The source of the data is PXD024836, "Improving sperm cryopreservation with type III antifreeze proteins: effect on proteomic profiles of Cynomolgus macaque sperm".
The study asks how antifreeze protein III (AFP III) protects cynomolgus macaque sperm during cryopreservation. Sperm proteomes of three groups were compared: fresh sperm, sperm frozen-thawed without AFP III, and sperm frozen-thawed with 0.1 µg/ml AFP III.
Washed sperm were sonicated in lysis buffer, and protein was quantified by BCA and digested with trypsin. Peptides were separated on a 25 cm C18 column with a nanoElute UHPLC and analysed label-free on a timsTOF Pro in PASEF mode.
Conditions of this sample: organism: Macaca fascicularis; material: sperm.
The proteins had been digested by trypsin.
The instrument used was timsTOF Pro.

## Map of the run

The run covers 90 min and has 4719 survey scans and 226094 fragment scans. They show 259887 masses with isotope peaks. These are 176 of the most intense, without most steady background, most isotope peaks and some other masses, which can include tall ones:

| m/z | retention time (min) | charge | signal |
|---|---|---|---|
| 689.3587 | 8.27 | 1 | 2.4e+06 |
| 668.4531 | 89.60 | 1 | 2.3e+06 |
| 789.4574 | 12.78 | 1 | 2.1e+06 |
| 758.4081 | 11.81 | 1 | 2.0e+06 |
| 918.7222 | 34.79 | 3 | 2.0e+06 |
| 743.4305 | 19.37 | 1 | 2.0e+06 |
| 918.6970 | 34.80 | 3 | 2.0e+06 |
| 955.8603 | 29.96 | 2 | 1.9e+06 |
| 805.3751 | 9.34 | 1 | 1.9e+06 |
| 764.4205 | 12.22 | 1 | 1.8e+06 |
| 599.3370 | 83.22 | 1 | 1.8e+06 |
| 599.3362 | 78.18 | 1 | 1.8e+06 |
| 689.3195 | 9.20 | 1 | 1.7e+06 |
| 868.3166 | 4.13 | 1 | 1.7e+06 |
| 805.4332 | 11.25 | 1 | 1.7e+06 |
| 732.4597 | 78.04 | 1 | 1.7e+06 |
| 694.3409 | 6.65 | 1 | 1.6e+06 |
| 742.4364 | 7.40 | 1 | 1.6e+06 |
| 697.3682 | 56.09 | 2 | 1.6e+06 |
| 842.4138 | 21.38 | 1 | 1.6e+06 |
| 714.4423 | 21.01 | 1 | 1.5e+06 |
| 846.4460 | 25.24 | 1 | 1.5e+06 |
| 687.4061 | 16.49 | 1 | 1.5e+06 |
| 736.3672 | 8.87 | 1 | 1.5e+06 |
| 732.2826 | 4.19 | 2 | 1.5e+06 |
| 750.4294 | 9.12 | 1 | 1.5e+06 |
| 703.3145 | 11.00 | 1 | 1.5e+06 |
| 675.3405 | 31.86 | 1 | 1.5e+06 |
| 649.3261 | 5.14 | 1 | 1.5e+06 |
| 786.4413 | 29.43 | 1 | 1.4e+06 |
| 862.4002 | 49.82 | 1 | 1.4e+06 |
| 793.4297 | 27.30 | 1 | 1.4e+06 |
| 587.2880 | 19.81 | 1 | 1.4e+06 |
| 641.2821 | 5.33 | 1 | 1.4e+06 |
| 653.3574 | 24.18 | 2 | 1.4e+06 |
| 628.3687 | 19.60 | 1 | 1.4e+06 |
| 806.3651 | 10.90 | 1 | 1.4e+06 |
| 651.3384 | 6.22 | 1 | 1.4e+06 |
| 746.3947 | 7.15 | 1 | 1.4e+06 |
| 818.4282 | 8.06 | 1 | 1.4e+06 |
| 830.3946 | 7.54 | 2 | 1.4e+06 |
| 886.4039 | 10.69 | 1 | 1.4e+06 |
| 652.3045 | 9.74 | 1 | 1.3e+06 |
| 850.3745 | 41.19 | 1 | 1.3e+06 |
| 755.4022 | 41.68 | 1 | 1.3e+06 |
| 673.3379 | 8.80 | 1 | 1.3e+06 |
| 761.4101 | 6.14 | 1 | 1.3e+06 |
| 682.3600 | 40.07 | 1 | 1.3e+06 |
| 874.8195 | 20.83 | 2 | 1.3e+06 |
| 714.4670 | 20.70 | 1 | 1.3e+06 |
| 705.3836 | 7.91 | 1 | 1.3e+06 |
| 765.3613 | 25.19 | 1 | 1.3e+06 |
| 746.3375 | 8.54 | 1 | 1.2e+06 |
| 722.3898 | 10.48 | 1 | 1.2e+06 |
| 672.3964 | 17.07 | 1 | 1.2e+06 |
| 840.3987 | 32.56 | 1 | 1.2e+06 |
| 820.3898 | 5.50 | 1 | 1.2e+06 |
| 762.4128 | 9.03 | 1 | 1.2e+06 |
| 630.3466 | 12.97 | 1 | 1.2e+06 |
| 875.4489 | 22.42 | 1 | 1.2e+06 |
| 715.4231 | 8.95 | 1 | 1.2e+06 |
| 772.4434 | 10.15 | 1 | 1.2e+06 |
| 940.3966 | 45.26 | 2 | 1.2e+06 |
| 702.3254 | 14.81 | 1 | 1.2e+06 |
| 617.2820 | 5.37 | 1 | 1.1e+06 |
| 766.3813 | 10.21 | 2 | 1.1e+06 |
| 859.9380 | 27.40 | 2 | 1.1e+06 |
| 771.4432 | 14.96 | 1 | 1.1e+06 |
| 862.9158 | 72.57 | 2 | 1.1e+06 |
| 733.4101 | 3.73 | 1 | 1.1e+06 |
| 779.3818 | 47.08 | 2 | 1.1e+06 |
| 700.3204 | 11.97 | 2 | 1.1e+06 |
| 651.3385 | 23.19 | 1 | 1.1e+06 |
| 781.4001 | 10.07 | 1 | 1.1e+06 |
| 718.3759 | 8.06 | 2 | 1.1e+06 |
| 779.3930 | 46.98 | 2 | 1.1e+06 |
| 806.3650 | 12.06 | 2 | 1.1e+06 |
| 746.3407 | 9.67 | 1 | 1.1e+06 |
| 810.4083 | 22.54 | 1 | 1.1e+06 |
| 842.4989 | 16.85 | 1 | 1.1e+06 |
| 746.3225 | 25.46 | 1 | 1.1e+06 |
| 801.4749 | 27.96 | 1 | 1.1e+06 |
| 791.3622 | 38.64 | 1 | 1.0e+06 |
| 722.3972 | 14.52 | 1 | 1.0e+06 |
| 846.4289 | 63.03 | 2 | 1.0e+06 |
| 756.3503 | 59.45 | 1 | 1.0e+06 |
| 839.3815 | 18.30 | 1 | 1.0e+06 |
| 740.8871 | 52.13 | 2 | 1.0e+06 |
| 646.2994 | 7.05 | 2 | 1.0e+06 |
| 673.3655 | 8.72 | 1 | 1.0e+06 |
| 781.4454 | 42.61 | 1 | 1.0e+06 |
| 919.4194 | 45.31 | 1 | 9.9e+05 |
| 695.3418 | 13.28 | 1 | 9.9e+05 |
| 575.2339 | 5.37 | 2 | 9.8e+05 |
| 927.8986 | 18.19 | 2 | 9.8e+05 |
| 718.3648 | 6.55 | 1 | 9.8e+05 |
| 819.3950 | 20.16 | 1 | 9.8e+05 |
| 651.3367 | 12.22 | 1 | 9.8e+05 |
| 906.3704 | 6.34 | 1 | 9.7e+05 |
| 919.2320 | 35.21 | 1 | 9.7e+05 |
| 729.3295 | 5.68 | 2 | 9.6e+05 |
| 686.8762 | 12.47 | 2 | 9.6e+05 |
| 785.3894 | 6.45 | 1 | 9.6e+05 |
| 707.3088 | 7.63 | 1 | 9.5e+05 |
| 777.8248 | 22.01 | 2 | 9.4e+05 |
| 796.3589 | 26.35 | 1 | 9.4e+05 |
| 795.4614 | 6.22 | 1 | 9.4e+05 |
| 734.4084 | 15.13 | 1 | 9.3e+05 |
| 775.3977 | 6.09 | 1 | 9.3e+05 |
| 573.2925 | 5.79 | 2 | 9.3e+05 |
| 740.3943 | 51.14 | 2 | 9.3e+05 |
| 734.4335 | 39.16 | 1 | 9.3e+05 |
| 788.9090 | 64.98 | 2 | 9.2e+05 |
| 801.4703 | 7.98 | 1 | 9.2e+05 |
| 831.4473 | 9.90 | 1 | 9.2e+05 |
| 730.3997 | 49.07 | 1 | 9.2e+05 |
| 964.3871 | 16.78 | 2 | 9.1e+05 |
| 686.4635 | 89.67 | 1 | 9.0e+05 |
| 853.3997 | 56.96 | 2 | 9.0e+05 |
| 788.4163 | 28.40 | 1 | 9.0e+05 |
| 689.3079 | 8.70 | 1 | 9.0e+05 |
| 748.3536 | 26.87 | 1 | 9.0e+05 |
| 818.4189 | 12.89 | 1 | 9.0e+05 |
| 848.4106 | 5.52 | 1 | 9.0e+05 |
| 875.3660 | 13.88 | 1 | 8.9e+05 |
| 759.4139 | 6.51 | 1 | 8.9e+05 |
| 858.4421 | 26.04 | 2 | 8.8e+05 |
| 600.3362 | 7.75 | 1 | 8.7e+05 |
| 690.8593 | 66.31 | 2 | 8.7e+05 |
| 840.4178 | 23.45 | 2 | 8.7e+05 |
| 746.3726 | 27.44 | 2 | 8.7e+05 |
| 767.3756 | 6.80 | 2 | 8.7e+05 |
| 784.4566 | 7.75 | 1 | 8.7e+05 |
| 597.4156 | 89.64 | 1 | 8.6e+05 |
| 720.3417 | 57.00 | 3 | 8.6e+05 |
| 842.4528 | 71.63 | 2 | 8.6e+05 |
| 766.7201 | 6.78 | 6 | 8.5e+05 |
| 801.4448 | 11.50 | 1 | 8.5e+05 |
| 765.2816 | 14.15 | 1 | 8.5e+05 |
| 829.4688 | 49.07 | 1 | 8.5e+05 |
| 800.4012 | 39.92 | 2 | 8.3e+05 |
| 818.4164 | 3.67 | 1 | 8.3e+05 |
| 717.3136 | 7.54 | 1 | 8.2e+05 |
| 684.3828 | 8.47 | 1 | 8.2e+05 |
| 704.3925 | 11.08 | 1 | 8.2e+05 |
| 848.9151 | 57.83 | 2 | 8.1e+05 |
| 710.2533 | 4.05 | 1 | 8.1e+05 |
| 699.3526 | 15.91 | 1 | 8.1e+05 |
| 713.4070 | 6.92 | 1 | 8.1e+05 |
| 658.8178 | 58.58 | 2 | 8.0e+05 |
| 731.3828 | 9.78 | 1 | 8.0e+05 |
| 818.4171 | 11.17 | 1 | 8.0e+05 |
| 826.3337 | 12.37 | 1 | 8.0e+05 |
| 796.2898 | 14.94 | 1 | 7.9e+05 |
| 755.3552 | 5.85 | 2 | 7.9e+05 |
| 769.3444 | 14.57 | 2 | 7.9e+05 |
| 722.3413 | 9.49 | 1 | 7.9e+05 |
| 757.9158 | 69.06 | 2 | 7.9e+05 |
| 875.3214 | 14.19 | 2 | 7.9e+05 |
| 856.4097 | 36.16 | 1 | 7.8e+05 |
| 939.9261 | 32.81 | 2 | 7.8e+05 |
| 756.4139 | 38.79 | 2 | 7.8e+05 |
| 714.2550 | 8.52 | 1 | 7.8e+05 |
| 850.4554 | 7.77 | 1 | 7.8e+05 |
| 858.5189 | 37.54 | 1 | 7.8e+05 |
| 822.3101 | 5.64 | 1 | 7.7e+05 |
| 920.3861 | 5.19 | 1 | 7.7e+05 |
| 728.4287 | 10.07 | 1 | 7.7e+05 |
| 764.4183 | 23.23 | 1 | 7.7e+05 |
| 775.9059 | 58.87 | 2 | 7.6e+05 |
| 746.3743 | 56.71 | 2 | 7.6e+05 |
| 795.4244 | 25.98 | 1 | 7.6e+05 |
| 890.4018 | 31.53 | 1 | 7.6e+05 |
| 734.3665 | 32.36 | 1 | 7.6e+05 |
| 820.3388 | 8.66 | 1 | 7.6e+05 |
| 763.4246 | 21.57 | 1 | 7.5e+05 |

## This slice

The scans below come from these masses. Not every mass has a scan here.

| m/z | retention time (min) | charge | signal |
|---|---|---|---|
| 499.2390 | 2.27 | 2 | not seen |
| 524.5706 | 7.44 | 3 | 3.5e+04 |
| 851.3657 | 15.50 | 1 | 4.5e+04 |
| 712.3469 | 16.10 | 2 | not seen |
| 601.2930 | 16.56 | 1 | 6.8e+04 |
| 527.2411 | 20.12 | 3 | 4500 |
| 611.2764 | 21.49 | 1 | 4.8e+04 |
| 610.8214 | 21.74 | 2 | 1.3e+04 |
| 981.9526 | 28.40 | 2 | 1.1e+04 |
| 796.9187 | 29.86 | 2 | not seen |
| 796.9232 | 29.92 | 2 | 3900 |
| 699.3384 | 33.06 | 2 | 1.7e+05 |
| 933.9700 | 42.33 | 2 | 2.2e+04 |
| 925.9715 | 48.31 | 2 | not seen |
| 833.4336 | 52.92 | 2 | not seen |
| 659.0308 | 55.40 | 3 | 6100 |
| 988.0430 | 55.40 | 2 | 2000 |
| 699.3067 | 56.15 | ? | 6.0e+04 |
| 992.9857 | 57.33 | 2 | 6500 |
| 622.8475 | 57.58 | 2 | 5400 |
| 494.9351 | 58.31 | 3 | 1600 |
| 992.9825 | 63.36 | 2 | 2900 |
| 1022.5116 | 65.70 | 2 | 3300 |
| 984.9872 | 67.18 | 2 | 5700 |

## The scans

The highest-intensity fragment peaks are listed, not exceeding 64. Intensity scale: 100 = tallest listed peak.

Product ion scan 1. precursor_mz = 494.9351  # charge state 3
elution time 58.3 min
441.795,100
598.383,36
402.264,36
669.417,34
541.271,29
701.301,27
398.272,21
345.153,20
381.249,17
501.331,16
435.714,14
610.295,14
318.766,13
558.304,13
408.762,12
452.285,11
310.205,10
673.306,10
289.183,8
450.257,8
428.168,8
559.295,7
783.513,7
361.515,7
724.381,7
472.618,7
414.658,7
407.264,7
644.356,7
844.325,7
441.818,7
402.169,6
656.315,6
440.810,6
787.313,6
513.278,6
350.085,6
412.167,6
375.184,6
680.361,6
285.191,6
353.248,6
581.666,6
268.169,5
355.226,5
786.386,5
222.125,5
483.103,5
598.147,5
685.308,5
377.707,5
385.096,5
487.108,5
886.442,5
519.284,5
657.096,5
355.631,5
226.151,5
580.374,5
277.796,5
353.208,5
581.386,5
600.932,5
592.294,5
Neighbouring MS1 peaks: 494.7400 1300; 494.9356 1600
Best candidate: PIGLC[+57.0215]C[+57.0215]IAPVLAAK (99%)
Matched peaks: 289.18: y3 | 402.26: y4 | 501.33: y5 | 598.38: y6 | 669.42: y7 | 381.25: b4 | 541.27: b5 | 701.30: b6 | 353.25: a4 | 513.28: a5 | 673.31: a6 | 310.21: PVL internal | 345.15: C[+57.0215]IA internal | 355.23: VLAA internal

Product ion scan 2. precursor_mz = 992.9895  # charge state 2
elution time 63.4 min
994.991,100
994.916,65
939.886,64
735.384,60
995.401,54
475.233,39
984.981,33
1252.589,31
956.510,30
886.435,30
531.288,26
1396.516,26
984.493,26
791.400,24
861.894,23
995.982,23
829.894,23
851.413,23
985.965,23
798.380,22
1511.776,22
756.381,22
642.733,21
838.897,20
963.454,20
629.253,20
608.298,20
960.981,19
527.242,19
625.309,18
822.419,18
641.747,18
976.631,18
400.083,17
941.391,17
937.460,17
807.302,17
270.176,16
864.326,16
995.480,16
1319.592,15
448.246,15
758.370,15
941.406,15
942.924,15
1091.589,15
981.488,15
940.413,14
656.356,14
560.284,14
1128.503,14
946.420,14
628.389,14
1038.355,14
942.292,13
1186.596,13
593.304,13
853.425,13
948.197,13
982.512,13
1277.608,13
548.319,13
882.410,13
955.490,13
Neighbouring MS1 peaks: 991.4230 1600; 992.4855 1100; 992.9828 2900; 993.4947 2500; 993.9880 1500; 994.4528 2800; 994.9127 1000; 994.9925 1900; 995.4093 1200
Best candidate: NVIM[+15.9949]FLGDGMGVSTVTATR (85%)
Matched peaks: 448.25: y4 | 735.38: y7 | 1511.78: y15 | 756.38: y15++ | 829.89: y16++ | 886.44: y17++ | 791.40: b7 | 963.45: b9 | 946.42: b9-NH3 | 1319.59: b13-H2O | 984.49: p-NH3++

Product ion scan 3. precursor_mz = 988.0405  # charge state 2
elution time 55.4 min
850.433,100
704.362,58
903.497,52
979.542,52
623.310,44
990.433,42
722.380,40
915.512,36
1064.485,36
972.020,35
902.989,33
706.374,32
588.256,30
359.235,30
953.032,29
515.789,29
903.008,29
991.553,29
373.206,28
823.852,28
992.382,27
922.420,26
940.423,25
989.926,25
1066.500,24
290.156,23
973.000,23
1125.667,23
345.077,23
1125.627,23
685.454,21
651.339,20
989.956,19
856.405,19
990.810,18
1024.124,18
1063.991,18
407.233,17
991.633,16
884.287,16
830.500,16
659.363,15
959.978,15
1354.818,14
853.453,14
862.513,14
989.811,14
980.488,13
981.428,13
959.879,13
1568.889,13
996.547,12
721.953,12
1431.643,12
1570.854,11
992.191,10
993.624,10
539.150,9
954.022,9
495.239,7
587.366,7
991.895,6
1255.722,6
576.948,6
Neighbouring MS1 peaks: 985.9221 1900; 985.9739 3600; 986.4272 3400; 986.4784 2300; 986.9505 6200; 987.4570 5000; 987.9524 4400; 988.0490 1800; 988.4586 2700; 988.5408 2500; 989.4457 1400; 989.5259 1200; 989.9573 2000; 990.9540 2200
Best candidate: AVHVESVQPLSLENLALR (90%)
Matched peaks: 359.24: y3 | 915.51: y8 | 1125.67: y10 | 1568.89: y14 | 903.01: y16++ | 407.23: b4 | 623.31: b6 | 722.38: b7 | 850.43: b8 | 290.16: b3-H2O | 704.36: b7-H2O | 979.54: p-NH3++

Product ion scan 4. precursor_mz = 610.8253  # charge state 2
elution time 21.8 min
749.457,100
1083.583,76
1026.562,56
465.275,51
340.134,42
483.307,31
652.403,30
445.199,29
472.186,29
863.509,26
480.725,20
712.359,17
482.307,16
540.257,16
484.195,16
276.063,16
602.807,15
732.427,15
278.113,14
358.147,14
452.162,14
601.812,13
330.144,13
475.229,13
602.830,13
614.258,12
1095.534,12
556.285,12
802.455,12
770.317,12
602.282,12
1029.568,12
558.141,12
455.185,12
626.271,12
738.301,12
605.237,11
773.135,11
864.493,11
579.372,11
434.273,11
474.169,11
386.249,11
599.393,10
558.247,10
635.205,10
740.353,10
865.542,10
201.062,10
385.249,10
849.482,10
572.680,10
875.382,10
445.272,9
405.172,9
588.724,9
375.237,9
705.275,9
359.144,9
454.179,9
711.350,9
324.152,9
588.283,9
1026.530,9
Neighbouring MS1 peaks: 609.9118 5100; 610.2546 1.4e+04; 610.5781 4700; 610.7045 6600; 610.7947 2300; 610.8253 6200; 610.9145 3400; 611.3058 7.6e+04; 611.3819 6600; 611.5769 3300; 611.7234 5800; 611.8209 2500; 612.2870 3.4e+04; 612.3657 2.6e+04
Best candidate: HGYNPGLPPLR (99%)
Matched peaks: 385.25: y3 | 482.31: y4 | 652.40: y6 | 749.46: y7 | 375.24: y7++ | 863.51: y8 | 1026.56: y9 | 1083.58: y10 | 358.15: b3 | 472.19: b4 | 626.27: b6 | 465.28: y4-NH3 | 732.43: y7-NH3 | 340.13: b3-H2O | 454.18: b4-H2O | 601.81: p-H2O++ | 278.11: YN internal

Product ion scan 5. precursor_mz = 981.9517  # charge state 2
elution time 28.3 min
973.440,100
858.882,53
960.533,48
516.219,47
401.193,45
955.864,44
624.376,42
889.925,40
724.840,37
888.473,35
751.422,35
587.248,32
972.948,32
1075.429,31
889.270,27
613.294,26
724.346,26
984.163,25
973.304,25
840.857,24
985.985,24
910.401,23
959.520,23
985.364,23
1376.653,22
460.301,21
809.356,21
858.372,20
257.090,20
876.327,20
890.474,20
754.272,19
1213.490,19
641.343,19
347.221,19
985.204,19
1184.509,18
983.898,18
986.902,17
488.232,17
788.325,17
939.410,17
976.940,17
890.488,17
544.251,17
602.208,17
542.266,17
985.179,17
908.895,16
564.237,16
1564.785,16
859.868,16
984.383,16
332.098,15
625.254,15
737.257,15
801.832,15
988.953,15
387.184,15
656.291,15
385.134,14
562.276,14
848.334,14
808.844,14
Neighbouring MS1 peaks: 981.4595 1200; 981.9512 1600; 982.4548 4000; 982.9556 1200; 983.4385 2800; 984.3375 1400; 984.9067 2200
Best candidate: ADSELAC[+57.0215]EQAHQYLVTK (99%)
Matched peaks: 347.22: y3 | 460.30: y4 | 751.42: y6 | 888.47: y7 | 959.52: y8 | 1376.65: y11 | 724.35: y12++ | 516.22: b5 | 587.25: b6 | 876.33: b8 | 1075.43: b10 | 808.84: b14++ | 858.37: b15++ | 908.90: b16++ | 385.13: b4-H2O | 488.23: a5 | 848.33: a8 | 972.95: p-H2O++ | 973.44: p-NH3++ | 542.27: HQYL internal

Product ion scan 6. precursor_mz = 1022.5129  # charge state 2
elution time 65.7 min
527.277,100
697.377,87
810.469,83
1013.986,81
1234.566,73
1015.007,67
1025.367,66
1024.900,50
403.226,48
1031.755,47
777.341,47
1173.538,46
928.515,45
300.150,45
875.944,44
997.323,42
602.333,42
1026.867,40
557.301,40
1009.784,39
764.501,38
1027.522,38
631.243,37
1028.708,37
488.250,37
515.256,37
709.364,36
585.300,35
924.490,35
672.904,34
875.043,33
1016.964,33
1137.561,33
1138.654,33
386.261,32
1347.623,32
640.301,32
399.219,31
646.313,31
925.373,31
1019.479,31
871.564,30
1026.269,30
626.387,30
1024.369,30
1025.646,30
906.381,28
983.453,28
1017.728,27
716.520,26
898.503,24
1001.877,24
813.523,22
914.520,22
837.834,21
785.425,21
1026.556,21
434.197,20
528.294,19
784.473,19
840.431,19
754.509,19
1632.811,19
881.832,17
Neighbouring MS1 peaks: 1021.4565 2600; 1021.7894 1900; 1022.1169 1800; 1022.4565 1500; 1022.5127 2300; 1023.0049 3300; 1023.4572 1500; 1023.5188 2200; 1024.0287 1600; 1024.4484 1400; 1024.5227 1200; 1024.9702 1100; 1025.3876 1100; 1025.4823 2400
Best candidate: IGQIDGLISQLEMDQQAGK (99%)
Matched peaks: 403.23: y4 | 646.31: y6 | 777.34: y7 | 906.38: y8 | 1019.48: y9 | 1234.57: y11 | 1347.62: y12 | 1632.81: y15 | 527.28: b5 | 697.38: b7 | 810.47: b8 | 1138.65: b11 | 1013.99: p-NH3++ | 399.22: IDGL internal

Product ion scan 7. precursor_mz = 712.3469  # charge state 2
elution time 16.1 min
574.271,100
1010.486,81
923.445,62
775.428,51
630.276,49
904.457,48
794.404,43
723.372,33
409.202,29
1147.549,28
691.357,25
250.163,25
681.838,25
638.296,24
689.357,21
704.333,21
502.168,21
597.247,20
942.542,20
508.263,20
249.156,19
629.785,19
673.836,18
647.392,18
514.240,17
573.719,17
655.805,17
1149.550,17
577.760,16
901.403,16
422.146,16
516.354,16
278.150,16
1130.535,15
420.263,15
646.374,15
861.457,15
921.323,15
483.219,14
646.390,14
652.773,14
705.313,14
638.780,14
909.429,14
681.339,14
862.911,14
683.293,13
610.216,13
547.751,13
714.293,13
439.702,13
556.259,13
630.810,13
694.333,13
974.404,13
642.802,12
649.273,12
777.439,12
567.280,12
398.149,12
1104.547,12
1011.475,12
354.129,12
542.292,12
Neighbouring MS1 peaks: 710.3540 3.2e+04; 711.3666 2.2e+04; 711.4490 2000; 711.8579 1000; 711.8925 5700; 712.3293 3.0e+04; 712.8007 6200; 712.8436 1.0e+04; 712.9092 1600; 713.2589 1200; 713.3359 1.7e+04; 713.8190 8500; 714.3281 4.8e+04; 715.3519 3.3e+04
Best candidate: LYHSEASSINFR (99%)
Matched peaks: 723.37: y6 | 794.40: y7 | 923.45: y8 | 1010.49: y9 | 1147.55: y10 | 574.27: y10++ | 655.81: y11++ | 630.28: b5 | 249.16: a2

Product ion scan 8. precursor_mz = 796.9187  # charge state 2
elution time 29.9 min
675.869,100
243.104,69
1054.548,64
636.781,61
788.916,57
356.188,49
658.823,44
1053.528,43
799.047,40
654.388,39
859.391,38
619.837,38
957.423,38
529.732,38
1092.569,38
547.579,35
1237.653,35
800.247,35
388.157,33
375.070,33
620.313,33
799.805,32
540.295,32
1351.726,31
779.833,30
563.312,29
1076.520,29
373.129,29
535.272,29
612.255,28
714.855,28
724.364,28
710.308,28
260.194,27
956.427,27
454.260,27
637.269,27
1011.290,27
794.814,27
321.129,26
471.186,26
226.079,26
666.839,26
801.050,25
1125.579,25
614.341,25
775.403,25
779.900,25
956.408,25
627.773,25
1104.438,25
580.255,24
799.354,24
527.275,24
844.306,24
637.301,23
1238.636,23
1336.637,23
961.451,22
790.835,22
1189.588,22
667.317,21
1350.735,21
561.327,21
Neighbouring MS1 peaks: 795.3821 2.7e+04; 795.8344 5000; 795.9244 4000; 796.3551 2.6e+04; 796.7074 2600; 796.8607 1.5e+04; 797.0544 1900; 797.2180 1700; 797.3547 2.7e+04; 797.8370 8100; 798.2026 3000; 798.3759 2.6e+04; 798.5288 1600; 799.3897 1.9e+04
Best candidate: NQLLADFHHIGSIK (99%)
Matched peaks: 260.19: y2 | 654.39: y6 | 1053.53: y9 | 527.28: y9++ | 1237.65: y11 | 1350.74: y12 | 675.87: y12++ | 243.10: b2 | 356.19: b3 | 1076.52: b9 | 1189.59: b10 | 667.32: b12++ | 226.08: b2-NH3 | 658.82: b12-NH3++ | 714.86: b13-H2O++ | 535.27: FHHI internal

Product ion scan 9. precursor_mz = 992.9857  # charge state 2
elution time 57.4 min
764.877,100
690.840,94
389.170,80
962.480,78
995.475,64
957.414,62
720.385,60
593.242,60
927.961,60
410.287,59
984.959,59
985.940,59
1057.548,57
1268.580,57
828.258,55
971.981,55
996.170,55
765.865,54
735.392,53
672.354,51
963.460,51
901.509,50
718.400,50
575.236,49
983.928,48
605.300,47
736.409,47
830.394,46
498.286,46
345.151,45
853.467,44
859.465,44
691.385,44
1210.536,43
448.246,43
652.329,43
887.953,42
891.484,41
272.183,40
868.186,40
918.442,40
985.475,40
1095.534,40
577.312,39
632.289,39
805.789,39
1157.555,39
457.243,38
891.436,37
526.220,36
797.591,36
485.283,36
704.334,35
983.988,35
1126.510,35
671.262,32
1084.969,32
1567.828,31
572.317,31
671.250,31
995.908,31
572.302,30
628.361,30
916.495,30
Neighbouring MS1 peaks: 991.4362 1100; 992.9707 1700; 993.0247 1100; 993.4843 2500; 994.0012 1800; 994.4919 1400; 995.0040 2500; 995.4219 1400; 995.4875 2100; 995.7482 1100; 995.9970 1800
Best candidate: NVIMFLGDGM[+15.9949]GVSTVTATR (90%)
Matched peaks: 448.25: y4 | 735.39: y7 | 891.48: y9 | 1095.53: y11 | 1210.54: y12 | 690.84: y14++ | 605.30: b5 | 718.40: b6 | 577.31: a5 | 983.99: p-H2O++

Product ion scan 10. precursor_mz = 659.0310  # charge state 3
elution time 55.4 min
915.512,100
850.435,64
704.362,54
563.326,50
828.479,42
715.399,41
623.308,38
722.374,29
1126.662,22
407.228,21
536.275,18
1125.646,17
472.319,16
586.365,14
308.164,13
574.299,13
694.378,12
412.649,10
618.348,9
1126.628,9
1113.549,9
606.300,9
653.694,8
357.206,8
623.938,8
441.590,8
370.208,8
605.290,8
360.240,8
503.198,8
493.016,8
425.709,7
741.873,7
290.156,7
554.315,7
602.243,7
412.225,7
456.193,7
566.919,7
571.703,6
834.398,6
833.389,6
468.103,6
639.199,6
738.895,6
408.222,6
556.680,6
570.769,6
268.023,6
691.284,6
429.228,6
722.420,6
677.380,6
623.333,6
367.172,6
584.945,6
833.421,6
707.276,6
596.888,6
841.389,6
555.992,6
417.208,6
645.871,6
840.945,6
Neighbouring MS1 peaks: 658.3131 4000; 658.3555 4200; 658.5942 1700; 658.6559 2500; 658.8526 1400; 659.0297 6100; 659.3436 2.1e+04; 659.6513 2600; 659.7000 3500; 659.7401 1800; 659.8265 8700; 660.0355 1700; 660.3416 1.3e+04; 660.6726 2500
The same neutral mass as scan 3, in a different charge state and at about the same time. Recurring here: that scan's b4, b6, b7, b8, y8 and y10.
Best candidate: AVHVESVQPLSLENLALR (99%)
Matched peaks: 472.32: y4 | 586.37: y5 | 715.40: y6 | 828.48: y7 | 915.51: y8 | 1125.65: y10 | 563.33: y10++ | 308.16: b3 | 407.23: b4 | 536.28: b5 | 623.31: b6 | 722.37: b7 | 850.44: b8 | 574.30: b11++ | 554.32: y10-H2O++ | 618.35: y11-H2O++ | 290.16: b3-H2O | 605.29: b6-H2O | 704.36: b7-H2O | 833.39: b8-NH3 | 417.21: b8-NH3++ | 694.38: a7 | 834.40: b8-NH3 isotope

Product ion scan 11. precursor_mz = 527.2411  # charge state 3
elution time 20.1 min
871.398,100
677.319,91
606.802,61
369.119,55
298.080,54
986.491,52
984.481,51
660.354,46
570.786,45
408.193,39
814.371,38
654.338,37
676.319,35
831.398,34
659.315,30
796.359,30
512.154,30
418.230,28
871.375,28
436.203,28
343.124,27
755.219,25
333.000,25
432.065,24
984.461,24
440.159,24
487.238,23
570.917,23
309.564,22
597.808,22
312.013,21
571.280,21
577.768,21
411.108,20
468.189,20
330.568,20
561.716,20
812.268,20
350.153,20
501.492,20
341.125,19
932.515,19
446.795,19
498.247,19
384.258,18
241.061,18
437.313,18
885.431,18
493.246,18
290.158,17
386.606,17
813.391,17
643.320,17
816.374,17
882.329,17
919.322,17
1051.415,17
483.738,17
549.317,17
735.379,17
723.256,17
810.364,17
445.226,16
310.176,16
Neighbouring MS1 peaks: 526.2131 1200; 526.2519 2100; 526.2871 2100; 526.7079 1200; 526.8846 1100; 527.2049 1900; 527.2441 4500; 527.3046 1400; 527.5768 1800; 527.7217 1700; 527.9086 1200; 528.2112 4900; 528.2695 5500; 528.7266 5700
Best candidate: C[+39.9949]PGAAGVLGHHTEYK (75%)
Matched peaks: 310.18: y2 | 677.32: y5 | 814.37: y6 | 871.40: y7 | 436.20: y7++ | 984.48: y8 | 570.79: y10++ | 241.06: b2 | 298.08: b3 | 369.12: b4 | 440.16: b5 | 659.32: y5-H2O | 796.36: y6-H2O | 483.74: y8-H2O++ | 341.13: a4 | 445.23: LGHH internal

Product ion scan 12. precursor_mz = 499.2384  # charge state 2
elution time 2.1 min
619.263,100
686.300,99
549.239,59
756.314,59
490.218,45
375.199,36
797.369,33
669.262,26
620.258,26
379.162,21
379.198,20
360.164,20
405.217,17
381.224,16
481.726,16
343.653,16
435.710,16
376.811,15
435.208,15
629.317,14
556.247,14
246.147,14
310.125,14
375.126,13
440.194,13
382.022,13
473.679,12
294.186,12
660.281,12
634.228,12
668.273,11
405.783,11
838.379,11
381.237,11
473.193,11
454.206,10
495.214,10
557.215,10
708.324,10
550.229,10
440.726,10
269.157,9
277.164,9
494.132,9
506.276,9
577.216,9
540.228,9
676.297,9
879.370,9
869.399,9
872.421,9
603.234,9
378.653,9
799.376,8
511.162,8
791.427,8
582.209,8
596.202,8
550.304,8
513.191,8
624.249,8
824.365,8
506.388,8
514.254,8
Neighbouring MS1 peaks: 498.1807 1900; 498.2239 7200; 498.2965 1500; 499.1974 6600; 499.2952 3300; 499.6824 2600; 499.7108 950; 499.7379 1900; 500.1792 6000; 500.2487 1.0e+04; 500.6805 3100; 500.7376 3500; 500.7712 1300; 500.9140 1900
Best candidate: GALHEDEAR (90%)
Matched peaks: 375.20: y3 | 490.22: y4 | 619.26: y5 | 756.31: y6 | 869.40: y7 | 435.21: y7++ | 379.20: b4 | 473.19: y4-NH3 | 495.21: LHED internal | 435.71: y7++ isotope

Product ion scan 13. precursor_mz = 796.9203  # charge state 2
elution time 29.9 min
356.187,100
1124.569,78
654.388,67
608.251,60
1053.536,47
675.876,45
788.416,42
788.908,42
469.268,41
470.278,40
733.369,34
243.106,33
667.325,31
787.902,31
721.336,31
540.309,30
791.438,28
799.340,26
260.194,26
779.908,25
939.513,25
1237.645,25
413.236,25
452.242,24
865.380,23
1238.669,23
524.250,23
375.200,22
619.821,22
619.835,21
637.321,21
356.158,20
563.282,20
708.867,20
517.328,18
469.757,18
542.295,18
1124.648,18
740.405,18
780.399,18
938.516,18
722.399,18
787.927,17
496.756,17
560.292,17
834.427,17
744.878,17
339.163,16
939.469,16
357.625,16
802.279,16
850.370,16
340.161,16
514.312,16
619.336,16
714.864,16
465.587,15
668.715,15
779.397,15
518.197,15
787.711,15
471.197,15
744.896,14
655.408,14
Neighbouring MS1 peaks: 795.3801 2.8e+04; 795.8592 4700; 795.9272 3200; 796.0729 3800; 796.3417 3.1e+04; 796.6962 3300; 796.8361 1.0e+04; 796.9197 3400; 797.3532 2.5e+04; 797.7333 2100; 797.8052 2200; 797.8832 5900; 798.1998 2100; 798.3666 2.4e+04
The same precursor as scan 8 and at about the same time. Recurring here: that scan's b2, b3, b12++, y2, y6, y9, y11 and y12++.
Best candidate: NQLLADFHHIGSIK (99%)
Matched peaks: 260.19: y2 | 517.33: y5 | 654.39: y6 | 791.44: y7 | 938.52: y8 | 469.76: y8++ | 1053.54: y9 | 1124.57: y10 | 1237.65: y11 | 619.34: y11++ | 675.88: y12++ | 243.11: b2 | 356.19: b3 | 469.27: b4 | 540.31: b5 | 939.47: b8 | 667.33: b12++ | 339.16: b3-NH3 | 452.24: b4-NH3 | 637.32: b6-H2O | 714.86: b13-H2O++ | 787.93: p-H2O++ | 788.42: p-NH3++ | 413.24: LLAD internal | 619.84: y11++ isotope

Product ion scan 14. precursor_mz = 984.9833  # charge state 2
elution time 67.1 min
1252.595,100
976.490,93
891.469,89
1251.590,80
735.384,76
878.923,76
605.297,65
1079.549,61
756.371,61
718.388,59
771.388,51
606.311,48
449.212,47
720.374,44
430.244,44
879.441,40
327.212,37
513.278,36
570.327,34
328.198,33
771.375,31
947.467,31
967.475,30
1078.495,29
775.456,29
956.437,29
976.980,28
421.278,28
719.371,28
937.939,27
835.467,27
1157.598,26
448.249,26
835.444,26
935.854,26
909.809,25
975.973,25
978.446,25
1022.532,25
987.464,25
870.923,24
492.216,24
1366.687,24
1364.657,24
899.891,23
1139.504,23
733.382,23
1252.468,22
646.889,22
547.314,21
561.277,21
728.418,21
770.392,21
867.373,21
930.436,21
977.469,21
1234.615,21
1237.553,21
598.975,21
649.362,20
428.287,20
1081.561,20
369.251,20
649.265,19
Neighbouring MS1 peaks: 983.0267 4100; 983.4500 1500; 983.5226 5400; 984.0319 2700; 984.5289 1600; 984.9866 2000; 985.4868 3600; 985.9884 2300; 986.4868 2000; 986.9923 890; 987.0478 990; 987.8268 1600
Relative to scan 9, the neutral mass is about 16.00 Da lighter. Recurring here: scan 9's b5, b6, y4, y7 and y9. Shifted by that mass: that scan's y11 to 1079.55.
Best candidate: NVIMFLGDGMGVSTVTATR (99%)
Matched peaks: 448.25: y4 | 547.31: y5 | 735.38: y7 | 891.47: y9 | 1022.53: y10 | 1079.55: y11 | 1251.59: y13 | 1364.66: y14 | 756.37: y15++ | 605.30: b5 | 718.39: b6 | 947.47: b9 | 1078.50: b10 | 430.24: y4-H2O | 930.44: b9-NH3 | 975.97: p-H2O++ | 976.49: p-NH3++ | 1252.60: y13 isotope

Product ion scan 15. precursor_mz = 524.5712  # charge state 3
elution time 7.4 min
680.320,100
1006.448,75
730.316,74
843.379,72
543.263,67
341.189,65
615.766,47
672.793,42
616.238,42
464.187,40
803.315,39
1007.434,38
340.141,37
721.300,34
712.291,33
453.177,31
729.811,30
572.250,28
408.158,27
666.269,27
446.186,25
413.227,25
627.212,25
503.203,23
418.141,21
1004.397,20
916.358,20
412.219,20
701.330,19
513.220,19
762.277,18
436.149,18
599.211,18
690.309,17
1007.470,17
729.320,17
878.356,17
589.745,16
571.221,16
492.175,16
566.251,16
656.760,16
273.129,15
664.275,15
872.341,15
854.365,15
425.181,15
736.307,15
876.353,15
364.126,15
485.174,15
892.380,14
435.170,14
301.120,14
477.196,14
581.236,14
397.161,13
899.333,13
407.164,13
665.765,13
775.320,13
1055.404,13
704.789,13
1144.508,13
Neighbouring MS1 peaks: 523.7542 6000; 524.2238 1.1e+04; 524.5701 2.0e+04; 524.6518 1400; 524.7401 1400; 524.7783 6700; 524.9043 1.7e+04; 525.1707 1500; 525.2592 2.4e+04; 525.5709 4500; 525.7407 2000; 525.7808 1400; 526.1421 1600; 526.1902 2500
Best candidate: LNNSHYYHMAHGK (99%)
Matched peaks: 341.19: y3 | 412.22: y4 | 543.26: y5 | 680.32: y6 | 843.38: y7 | 1006.45: y8 | 572.25: y9++ | 615.77: y10++ | 672.79: y11++ | 729.81: y12++ | 566.25: b5 | 729.32: b6 | 892.38: b7 | 664.28: y11-NH3++ | 721.30: y12-NH3++ | 712.29: b6-NH3 | 704.79: b12-NH3++ | 701.33: a6 | 340.14: HMA internal | 397.16: MAHG internal | 453.18: NNSH internal | 464.19: HYY internal | 477.20: HMAH internal | 503.20: YHMA internal

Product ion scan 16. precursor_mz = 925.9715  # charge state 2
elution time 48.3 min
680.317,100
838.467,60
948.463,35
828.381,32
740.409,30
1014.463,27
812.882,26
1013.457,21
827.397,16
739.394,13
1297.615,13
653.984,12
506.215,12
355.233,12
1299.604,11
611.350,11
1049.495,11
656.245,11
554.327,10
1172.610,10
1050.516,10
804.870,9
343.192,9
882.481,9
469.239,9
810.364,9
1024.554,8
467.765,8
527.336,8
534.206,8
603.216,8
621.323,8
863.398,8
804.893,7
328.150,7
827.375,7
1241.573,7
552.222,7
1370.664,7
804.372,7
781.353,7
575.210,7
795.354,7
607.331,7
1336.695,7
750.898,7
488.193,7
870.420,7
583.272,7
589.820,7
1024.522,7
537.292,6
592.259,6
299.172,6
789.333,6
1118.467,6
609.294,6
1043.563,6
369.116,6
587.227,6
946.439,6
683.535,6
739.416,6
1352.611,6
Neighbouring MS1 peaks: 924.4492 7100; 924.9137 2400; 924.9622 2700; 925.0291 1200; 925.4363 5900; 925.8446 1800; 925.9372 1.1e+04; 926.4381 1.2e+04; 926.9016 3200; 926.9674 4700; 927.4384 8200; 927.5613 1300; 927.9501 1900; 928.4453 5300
Best candidate: IIQQAGQVWFPDSAYK (99%)
Matched peaks: 583.27: y5 | 680.32: y6 | 827.40: y7 | 1013.46: y8 | 1297.62: y11 | 812.88: y14++ | 355.23: b3 | 554.33: b5 | 611.35: b6 | 739.42: b7 | 838.47: b8 | 1024.55: b9 | 810.36: y7-NH3 | 804.37: y14-NH3++ | 804.87: y14-NH3++ isotope

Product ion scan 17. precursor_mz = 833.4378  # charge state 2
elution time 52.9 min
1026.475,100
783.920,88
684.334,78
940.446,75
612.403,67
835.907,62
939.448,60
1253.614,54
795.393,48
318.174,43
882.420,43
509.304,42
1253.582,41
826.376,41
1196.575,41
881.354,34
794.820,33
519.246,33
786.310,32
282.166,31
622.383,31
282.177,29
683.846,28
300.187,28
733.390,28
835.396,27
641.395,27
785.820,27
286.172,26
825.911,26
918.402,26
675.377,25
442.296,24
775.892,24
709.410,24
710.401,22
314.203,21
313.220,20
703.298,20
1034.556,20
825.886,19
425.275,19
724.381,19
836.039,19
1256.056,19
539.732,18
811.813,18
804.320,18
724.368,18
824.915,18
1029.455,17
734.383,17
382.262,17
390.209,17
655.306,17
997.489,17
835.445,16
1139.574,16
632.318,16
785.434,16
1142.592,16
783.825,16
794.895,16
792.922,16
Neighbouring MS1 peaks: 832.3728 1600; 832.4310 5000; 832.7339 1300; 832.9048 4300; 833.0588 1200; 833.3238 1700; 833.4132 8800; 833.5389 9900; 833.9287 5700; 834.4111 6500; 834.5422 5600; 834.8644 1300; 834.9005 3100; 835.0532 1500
Best candidate: LSVLGGLSGSYLESQR (99%)
Matched peaks: 390.21: y3 | 519.25: y4 | 795.39: y6 | 882.42: y7 | 939.45: y8 | 1026.48: y9 | 1139.57: y10 | 1196.58: y11 | 1253.61: y12 | 683.85: y13++ | 733.39: y14++ | 300.19: b3 | 1034.56: b11 | 724.38: y14-H2O++ | 282.18: b3-H2O | 509.30: b6-H2O | 622.38: b7-H2O | 709.41: b8-H2O | 824.92: p-NH3++

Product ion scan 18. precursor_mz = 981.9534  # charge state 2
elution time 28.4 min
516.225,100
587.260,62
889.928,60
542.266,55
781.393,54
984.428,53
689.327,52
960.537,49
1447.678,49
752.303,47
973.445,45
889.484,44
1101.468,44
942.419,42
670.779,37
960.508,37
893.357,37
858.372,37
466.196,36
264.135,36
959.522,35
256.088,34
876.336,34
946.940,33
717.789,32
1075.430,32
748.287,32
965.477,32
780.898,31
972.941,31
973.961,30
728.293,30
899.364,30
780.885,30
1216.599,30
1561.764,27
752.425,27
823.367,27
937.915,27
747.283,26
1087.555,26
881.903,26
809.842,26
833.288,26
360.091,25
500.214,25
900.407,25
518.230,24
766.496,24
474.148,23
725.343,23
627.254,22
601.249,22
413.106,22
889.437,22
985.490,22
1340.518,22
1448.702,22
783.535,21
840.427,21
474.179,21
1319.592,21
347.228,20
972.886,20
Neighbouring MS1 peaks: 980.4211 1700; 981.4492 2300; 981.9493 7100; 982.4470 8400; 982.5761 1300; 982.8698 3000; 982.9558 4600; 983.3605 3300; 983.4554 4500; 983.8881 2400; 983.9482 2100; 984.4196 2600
Same precursor as scan 5 and at about the same time. The peaks in common include that scan's b5, b6, b8, b10, b15++, y3 and y8.
Best candidate: ADSELAC[+57.0215]EQAHQYLVTK (99%)
Matched peaks: 347.23: y3 | 959.52: y8 | 1216.60: y10 | 1447.68: y12 | 780.90: y13++ | 516.23: b5 | 587.26: b6 | 747.28: b7 | 876.34: b8 | 1075.43: b10 | 1340.52: b12 | 670.78: b12++ | 752.30: b13++ | 858.37: b15++ | 937.92: y16-NH3++ | 256.09: b3-H2O | 900.41: b16-NH3++ | 972.94: p-H2O++ | 973.45: p-NH3++ | 466.20: EQAH internal | 542.27: HQYL internal | 781.39: y13++ isotope

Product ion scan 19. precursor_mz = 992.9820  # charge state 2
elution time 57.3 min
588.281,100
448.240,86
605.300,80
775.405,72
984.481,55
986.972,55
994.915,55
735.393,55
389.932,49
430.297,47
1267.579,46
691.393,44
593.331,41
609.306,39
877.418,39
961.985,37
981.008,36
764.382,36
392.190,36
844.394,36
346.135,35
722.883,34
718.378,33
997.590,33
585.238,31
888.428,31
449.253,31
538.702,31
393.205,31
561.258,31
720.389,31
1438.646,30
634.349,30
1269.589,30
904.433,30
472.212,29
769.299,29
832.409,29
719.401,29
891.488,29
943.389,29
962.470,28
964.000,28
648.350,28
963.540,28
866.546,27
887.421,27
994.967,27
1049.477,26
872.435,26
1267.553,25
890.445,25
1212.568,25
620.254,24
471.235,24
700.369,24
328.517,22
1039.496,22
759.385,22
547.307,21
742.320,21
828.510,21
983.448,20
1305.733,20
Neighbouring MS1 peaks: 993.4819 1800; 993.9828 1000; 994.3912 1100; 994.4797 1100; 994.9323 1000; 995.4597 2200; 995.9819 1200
The same precursor as scan 9 and at about the same time. The peaks in common include scan 9's b5, y4, y7 and y9.
Best candidate: NVIMFLGDGM[+15.9949]GVSTVTATR (90%)
Matched peaks: 448.24: y4 | 547.31: y5 | 648.35: y6 | 735.39: y7 | 891.49: y9 | 1267.58: y13 | 764.38: y15++ | 605.30: b5 | 775.41: b7 | 890.45: b8 | 1438.65: b14 | 718.38: y7-NH3 | 877.42: y17-H2O++ | 588.28: b5-NH3 | 700.37: b6-H2O | 872.44: b8-H2O | 984.48: p-NH3++

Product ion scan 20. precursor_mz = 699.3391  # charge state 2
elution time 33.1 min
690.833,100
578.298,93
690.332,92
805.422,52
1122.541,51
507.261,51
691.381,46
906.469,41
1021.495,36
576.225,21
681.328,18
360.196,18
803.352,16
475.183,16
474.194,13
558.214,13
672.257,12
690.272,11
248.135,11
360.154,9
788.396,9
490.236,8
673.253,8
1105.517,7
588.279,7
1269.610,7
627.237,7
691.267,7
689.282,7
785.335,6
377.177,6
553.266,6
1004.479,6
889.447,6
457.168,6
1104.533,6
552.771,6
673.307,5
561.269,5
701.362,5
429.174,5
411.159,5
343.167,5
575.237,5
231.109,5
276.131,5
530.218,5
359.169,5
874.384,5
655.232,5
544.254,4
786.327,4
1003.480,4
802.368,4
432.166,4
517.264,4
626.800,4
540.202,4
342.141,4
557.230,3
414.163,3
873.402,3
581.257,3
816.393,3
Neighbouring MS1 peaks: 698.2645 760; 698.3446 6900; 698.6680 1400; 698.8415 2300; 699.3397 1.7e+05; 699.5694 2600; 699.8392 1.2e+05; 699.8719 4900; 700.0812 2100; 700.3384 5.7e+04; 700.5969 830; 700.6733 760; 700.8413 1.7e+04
Best candidate: QFTDTNLAFNAR (99%)
Matched peaks: 360.20: y3 | 507.26: y4 | 578.30: y5 | 691.38: y6 | 805.42: y7 | 906.47: y8 | 1021.50: y9 | 1122.54: y10 | 1269.61: y11 | 276.13: b2 | 377.18: b3 | 343.17: y3-NH3 | 490.24: y4-NH3 | 561.27: y5-NH3 | 788.40: y7-NH3 | 889.45: y8-NH3 | 1003.48: y9-H2O | 1104.53: y10-H2O | 1105.52: y10-NH3 | 552.77: y10-H2O++ | 553.27: y10-NH3++ | 626.80: y11-NH3++ | 359.17: b3-H2O | 360.15: b3-NH3 | 474.19: b4-H2O | 575.24: b5-H2O | 576.23: b5-NH3 | 689.28: b6-H2O | 690.27: b6-NH3 | 802.37: b7-H2O | 803.35: b7-NH3 | 873.40: b8-H2O | 874.38: b8-NH3 | 248.14: a2 | 690.33: p-H2O++ | 432.17: TDTN internal | 690.83: p-H2O++ isotope

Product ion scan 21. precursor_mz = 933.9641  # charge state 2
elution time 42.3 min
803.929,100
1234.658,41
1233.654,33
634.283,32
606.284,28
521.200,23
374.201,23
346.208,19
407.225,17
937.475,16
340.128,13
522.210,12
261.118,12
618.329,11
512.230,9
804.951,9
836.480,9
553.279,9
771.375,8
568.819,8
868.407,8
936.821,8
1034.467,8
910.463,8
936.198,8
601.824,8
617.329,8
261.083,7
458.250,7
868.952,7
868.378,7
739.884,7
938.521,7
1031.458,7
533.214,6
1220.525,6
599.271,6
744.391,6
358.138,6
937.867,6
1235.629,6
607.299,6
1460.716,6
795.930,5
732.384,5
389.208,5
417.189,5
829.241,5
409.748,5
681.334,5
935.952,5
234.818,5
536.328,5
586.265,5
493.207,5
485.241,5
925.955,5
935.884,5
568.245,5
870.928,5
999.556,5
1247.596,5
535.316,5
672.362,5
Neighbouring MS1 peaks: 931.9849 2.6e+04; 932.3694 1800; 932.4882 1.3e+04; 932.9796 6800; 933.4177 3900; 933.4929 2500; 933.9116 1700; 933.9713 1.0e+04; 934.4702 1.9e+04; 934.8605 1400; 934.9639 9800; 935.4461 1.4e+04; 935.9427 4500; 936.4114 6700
Best candidate: MEPYIPHYTSLKPYK (99%)
Matched peaks: 407.23: y3 | 535.32: y4 | 836.48: y7 | 999.56: y8 | 1233.65: y10 | 617.33: y10++ | 803.93: y13++ | 358.14: b3 | 521.20: b4 | 634.28: b5 | 868.41: b7 | 1031.46: b8 | 1460.72: b12 | 409.75: y7-H2O++ | 340.13: b3-H2O | 493.21: a4 | 771.38: PYIPHY internal | 1234.66: y10 isotope

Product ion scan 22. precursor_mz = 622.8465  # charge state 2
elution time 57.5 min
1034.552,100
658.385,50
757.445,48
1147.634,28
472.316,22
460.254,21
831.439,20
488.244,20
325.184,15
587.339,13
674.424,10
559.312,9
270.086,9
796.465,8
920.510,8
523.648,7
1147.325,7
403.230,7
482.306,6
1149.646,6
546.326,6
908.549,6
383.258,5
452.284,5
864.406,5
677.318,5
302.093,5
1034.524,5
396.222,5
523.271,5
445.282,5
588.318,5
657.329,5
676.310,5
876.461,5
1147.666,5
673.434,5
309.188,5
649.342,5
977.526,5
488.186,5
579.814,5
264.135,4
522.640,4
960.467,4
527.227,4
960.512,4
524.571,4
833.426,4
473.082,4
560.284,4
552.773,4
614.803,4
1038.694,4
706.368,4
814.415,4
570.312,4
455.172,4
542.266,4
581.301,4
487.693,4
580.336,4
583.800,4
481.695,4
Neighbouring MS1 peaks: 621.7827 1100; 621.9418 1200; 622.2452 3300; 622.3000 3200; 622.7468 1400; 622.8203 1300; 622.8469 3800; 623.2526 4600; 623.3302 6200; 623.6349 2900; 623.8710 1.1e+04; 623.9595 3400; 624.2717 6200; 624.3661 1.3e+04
Best candidate: PLGGYVADLLAR (99%)
Matched peaks: 472.32: y4 | 587.34: y5 | 658.39: y6 | 757.45: y7 | 920.51: y8 | 977.53: y9 | 1034.55: y10 | 1147.63: y11 | 325.18: b4 | 488.24: b5 | 570.31: y5-NH3 | 960.51: y9-NH3

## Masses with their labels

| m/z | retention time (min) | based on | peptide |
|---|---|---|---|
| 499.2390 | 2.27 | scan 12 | GALHEDEAR |
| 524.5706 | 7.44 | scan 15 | LNNSHYYHMAHGK |
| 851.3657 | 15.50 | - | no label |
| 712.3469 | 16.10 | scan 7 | LYHSEASSINFR |
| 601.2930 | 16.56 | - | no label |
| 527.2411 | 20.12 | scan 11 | C[+39.9949]PGAAGVLGHHTEYK (uncertain) |
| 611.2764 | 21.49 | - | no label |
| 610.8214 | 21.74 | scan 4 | HGYNPGLPPLR |
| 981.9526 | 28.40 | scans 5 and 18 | ADSELAC[+57.0215]EQAHQYLVTK |
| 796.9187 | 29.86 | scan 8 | NQLLADFHHIGSIK |
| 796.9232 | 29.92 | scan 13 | NQLLADFHHIGSIK |
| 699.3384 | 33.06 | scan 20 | QFTDTNLAFNAR |
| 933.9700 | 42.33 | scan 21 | MEPYIPHYTSLKPYK |
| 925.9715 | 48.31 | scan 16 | IIQQAGQVWFPDSAYK |
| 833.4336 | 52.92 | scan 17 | LSVLGGLSGSYLESQR |
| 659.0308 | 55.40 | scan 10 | AVHVESVQPLSLENLALR |
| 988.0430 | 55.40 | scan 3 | AVHVESVQPLSLENLALR |
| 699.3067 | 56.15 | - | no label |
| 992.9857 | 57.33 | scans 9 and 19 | NVIMFLGDGM[+15.9949]GVSTVTATR |
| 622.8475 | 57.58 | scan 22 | PLGGYVADLLAR |
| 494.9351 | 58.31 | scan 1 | PIGLC[+57.0215]C[+57.0215]IAPVLAAK |
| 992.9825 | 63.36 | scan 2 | NVIM[+15.9949]FLGDGMGVSTVTATR |
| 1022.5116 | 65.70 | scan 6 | IGQIDGLISQLEMDQQAGK |
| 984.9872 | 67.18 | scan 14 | NVIMFLGDGMGVSTVTATR |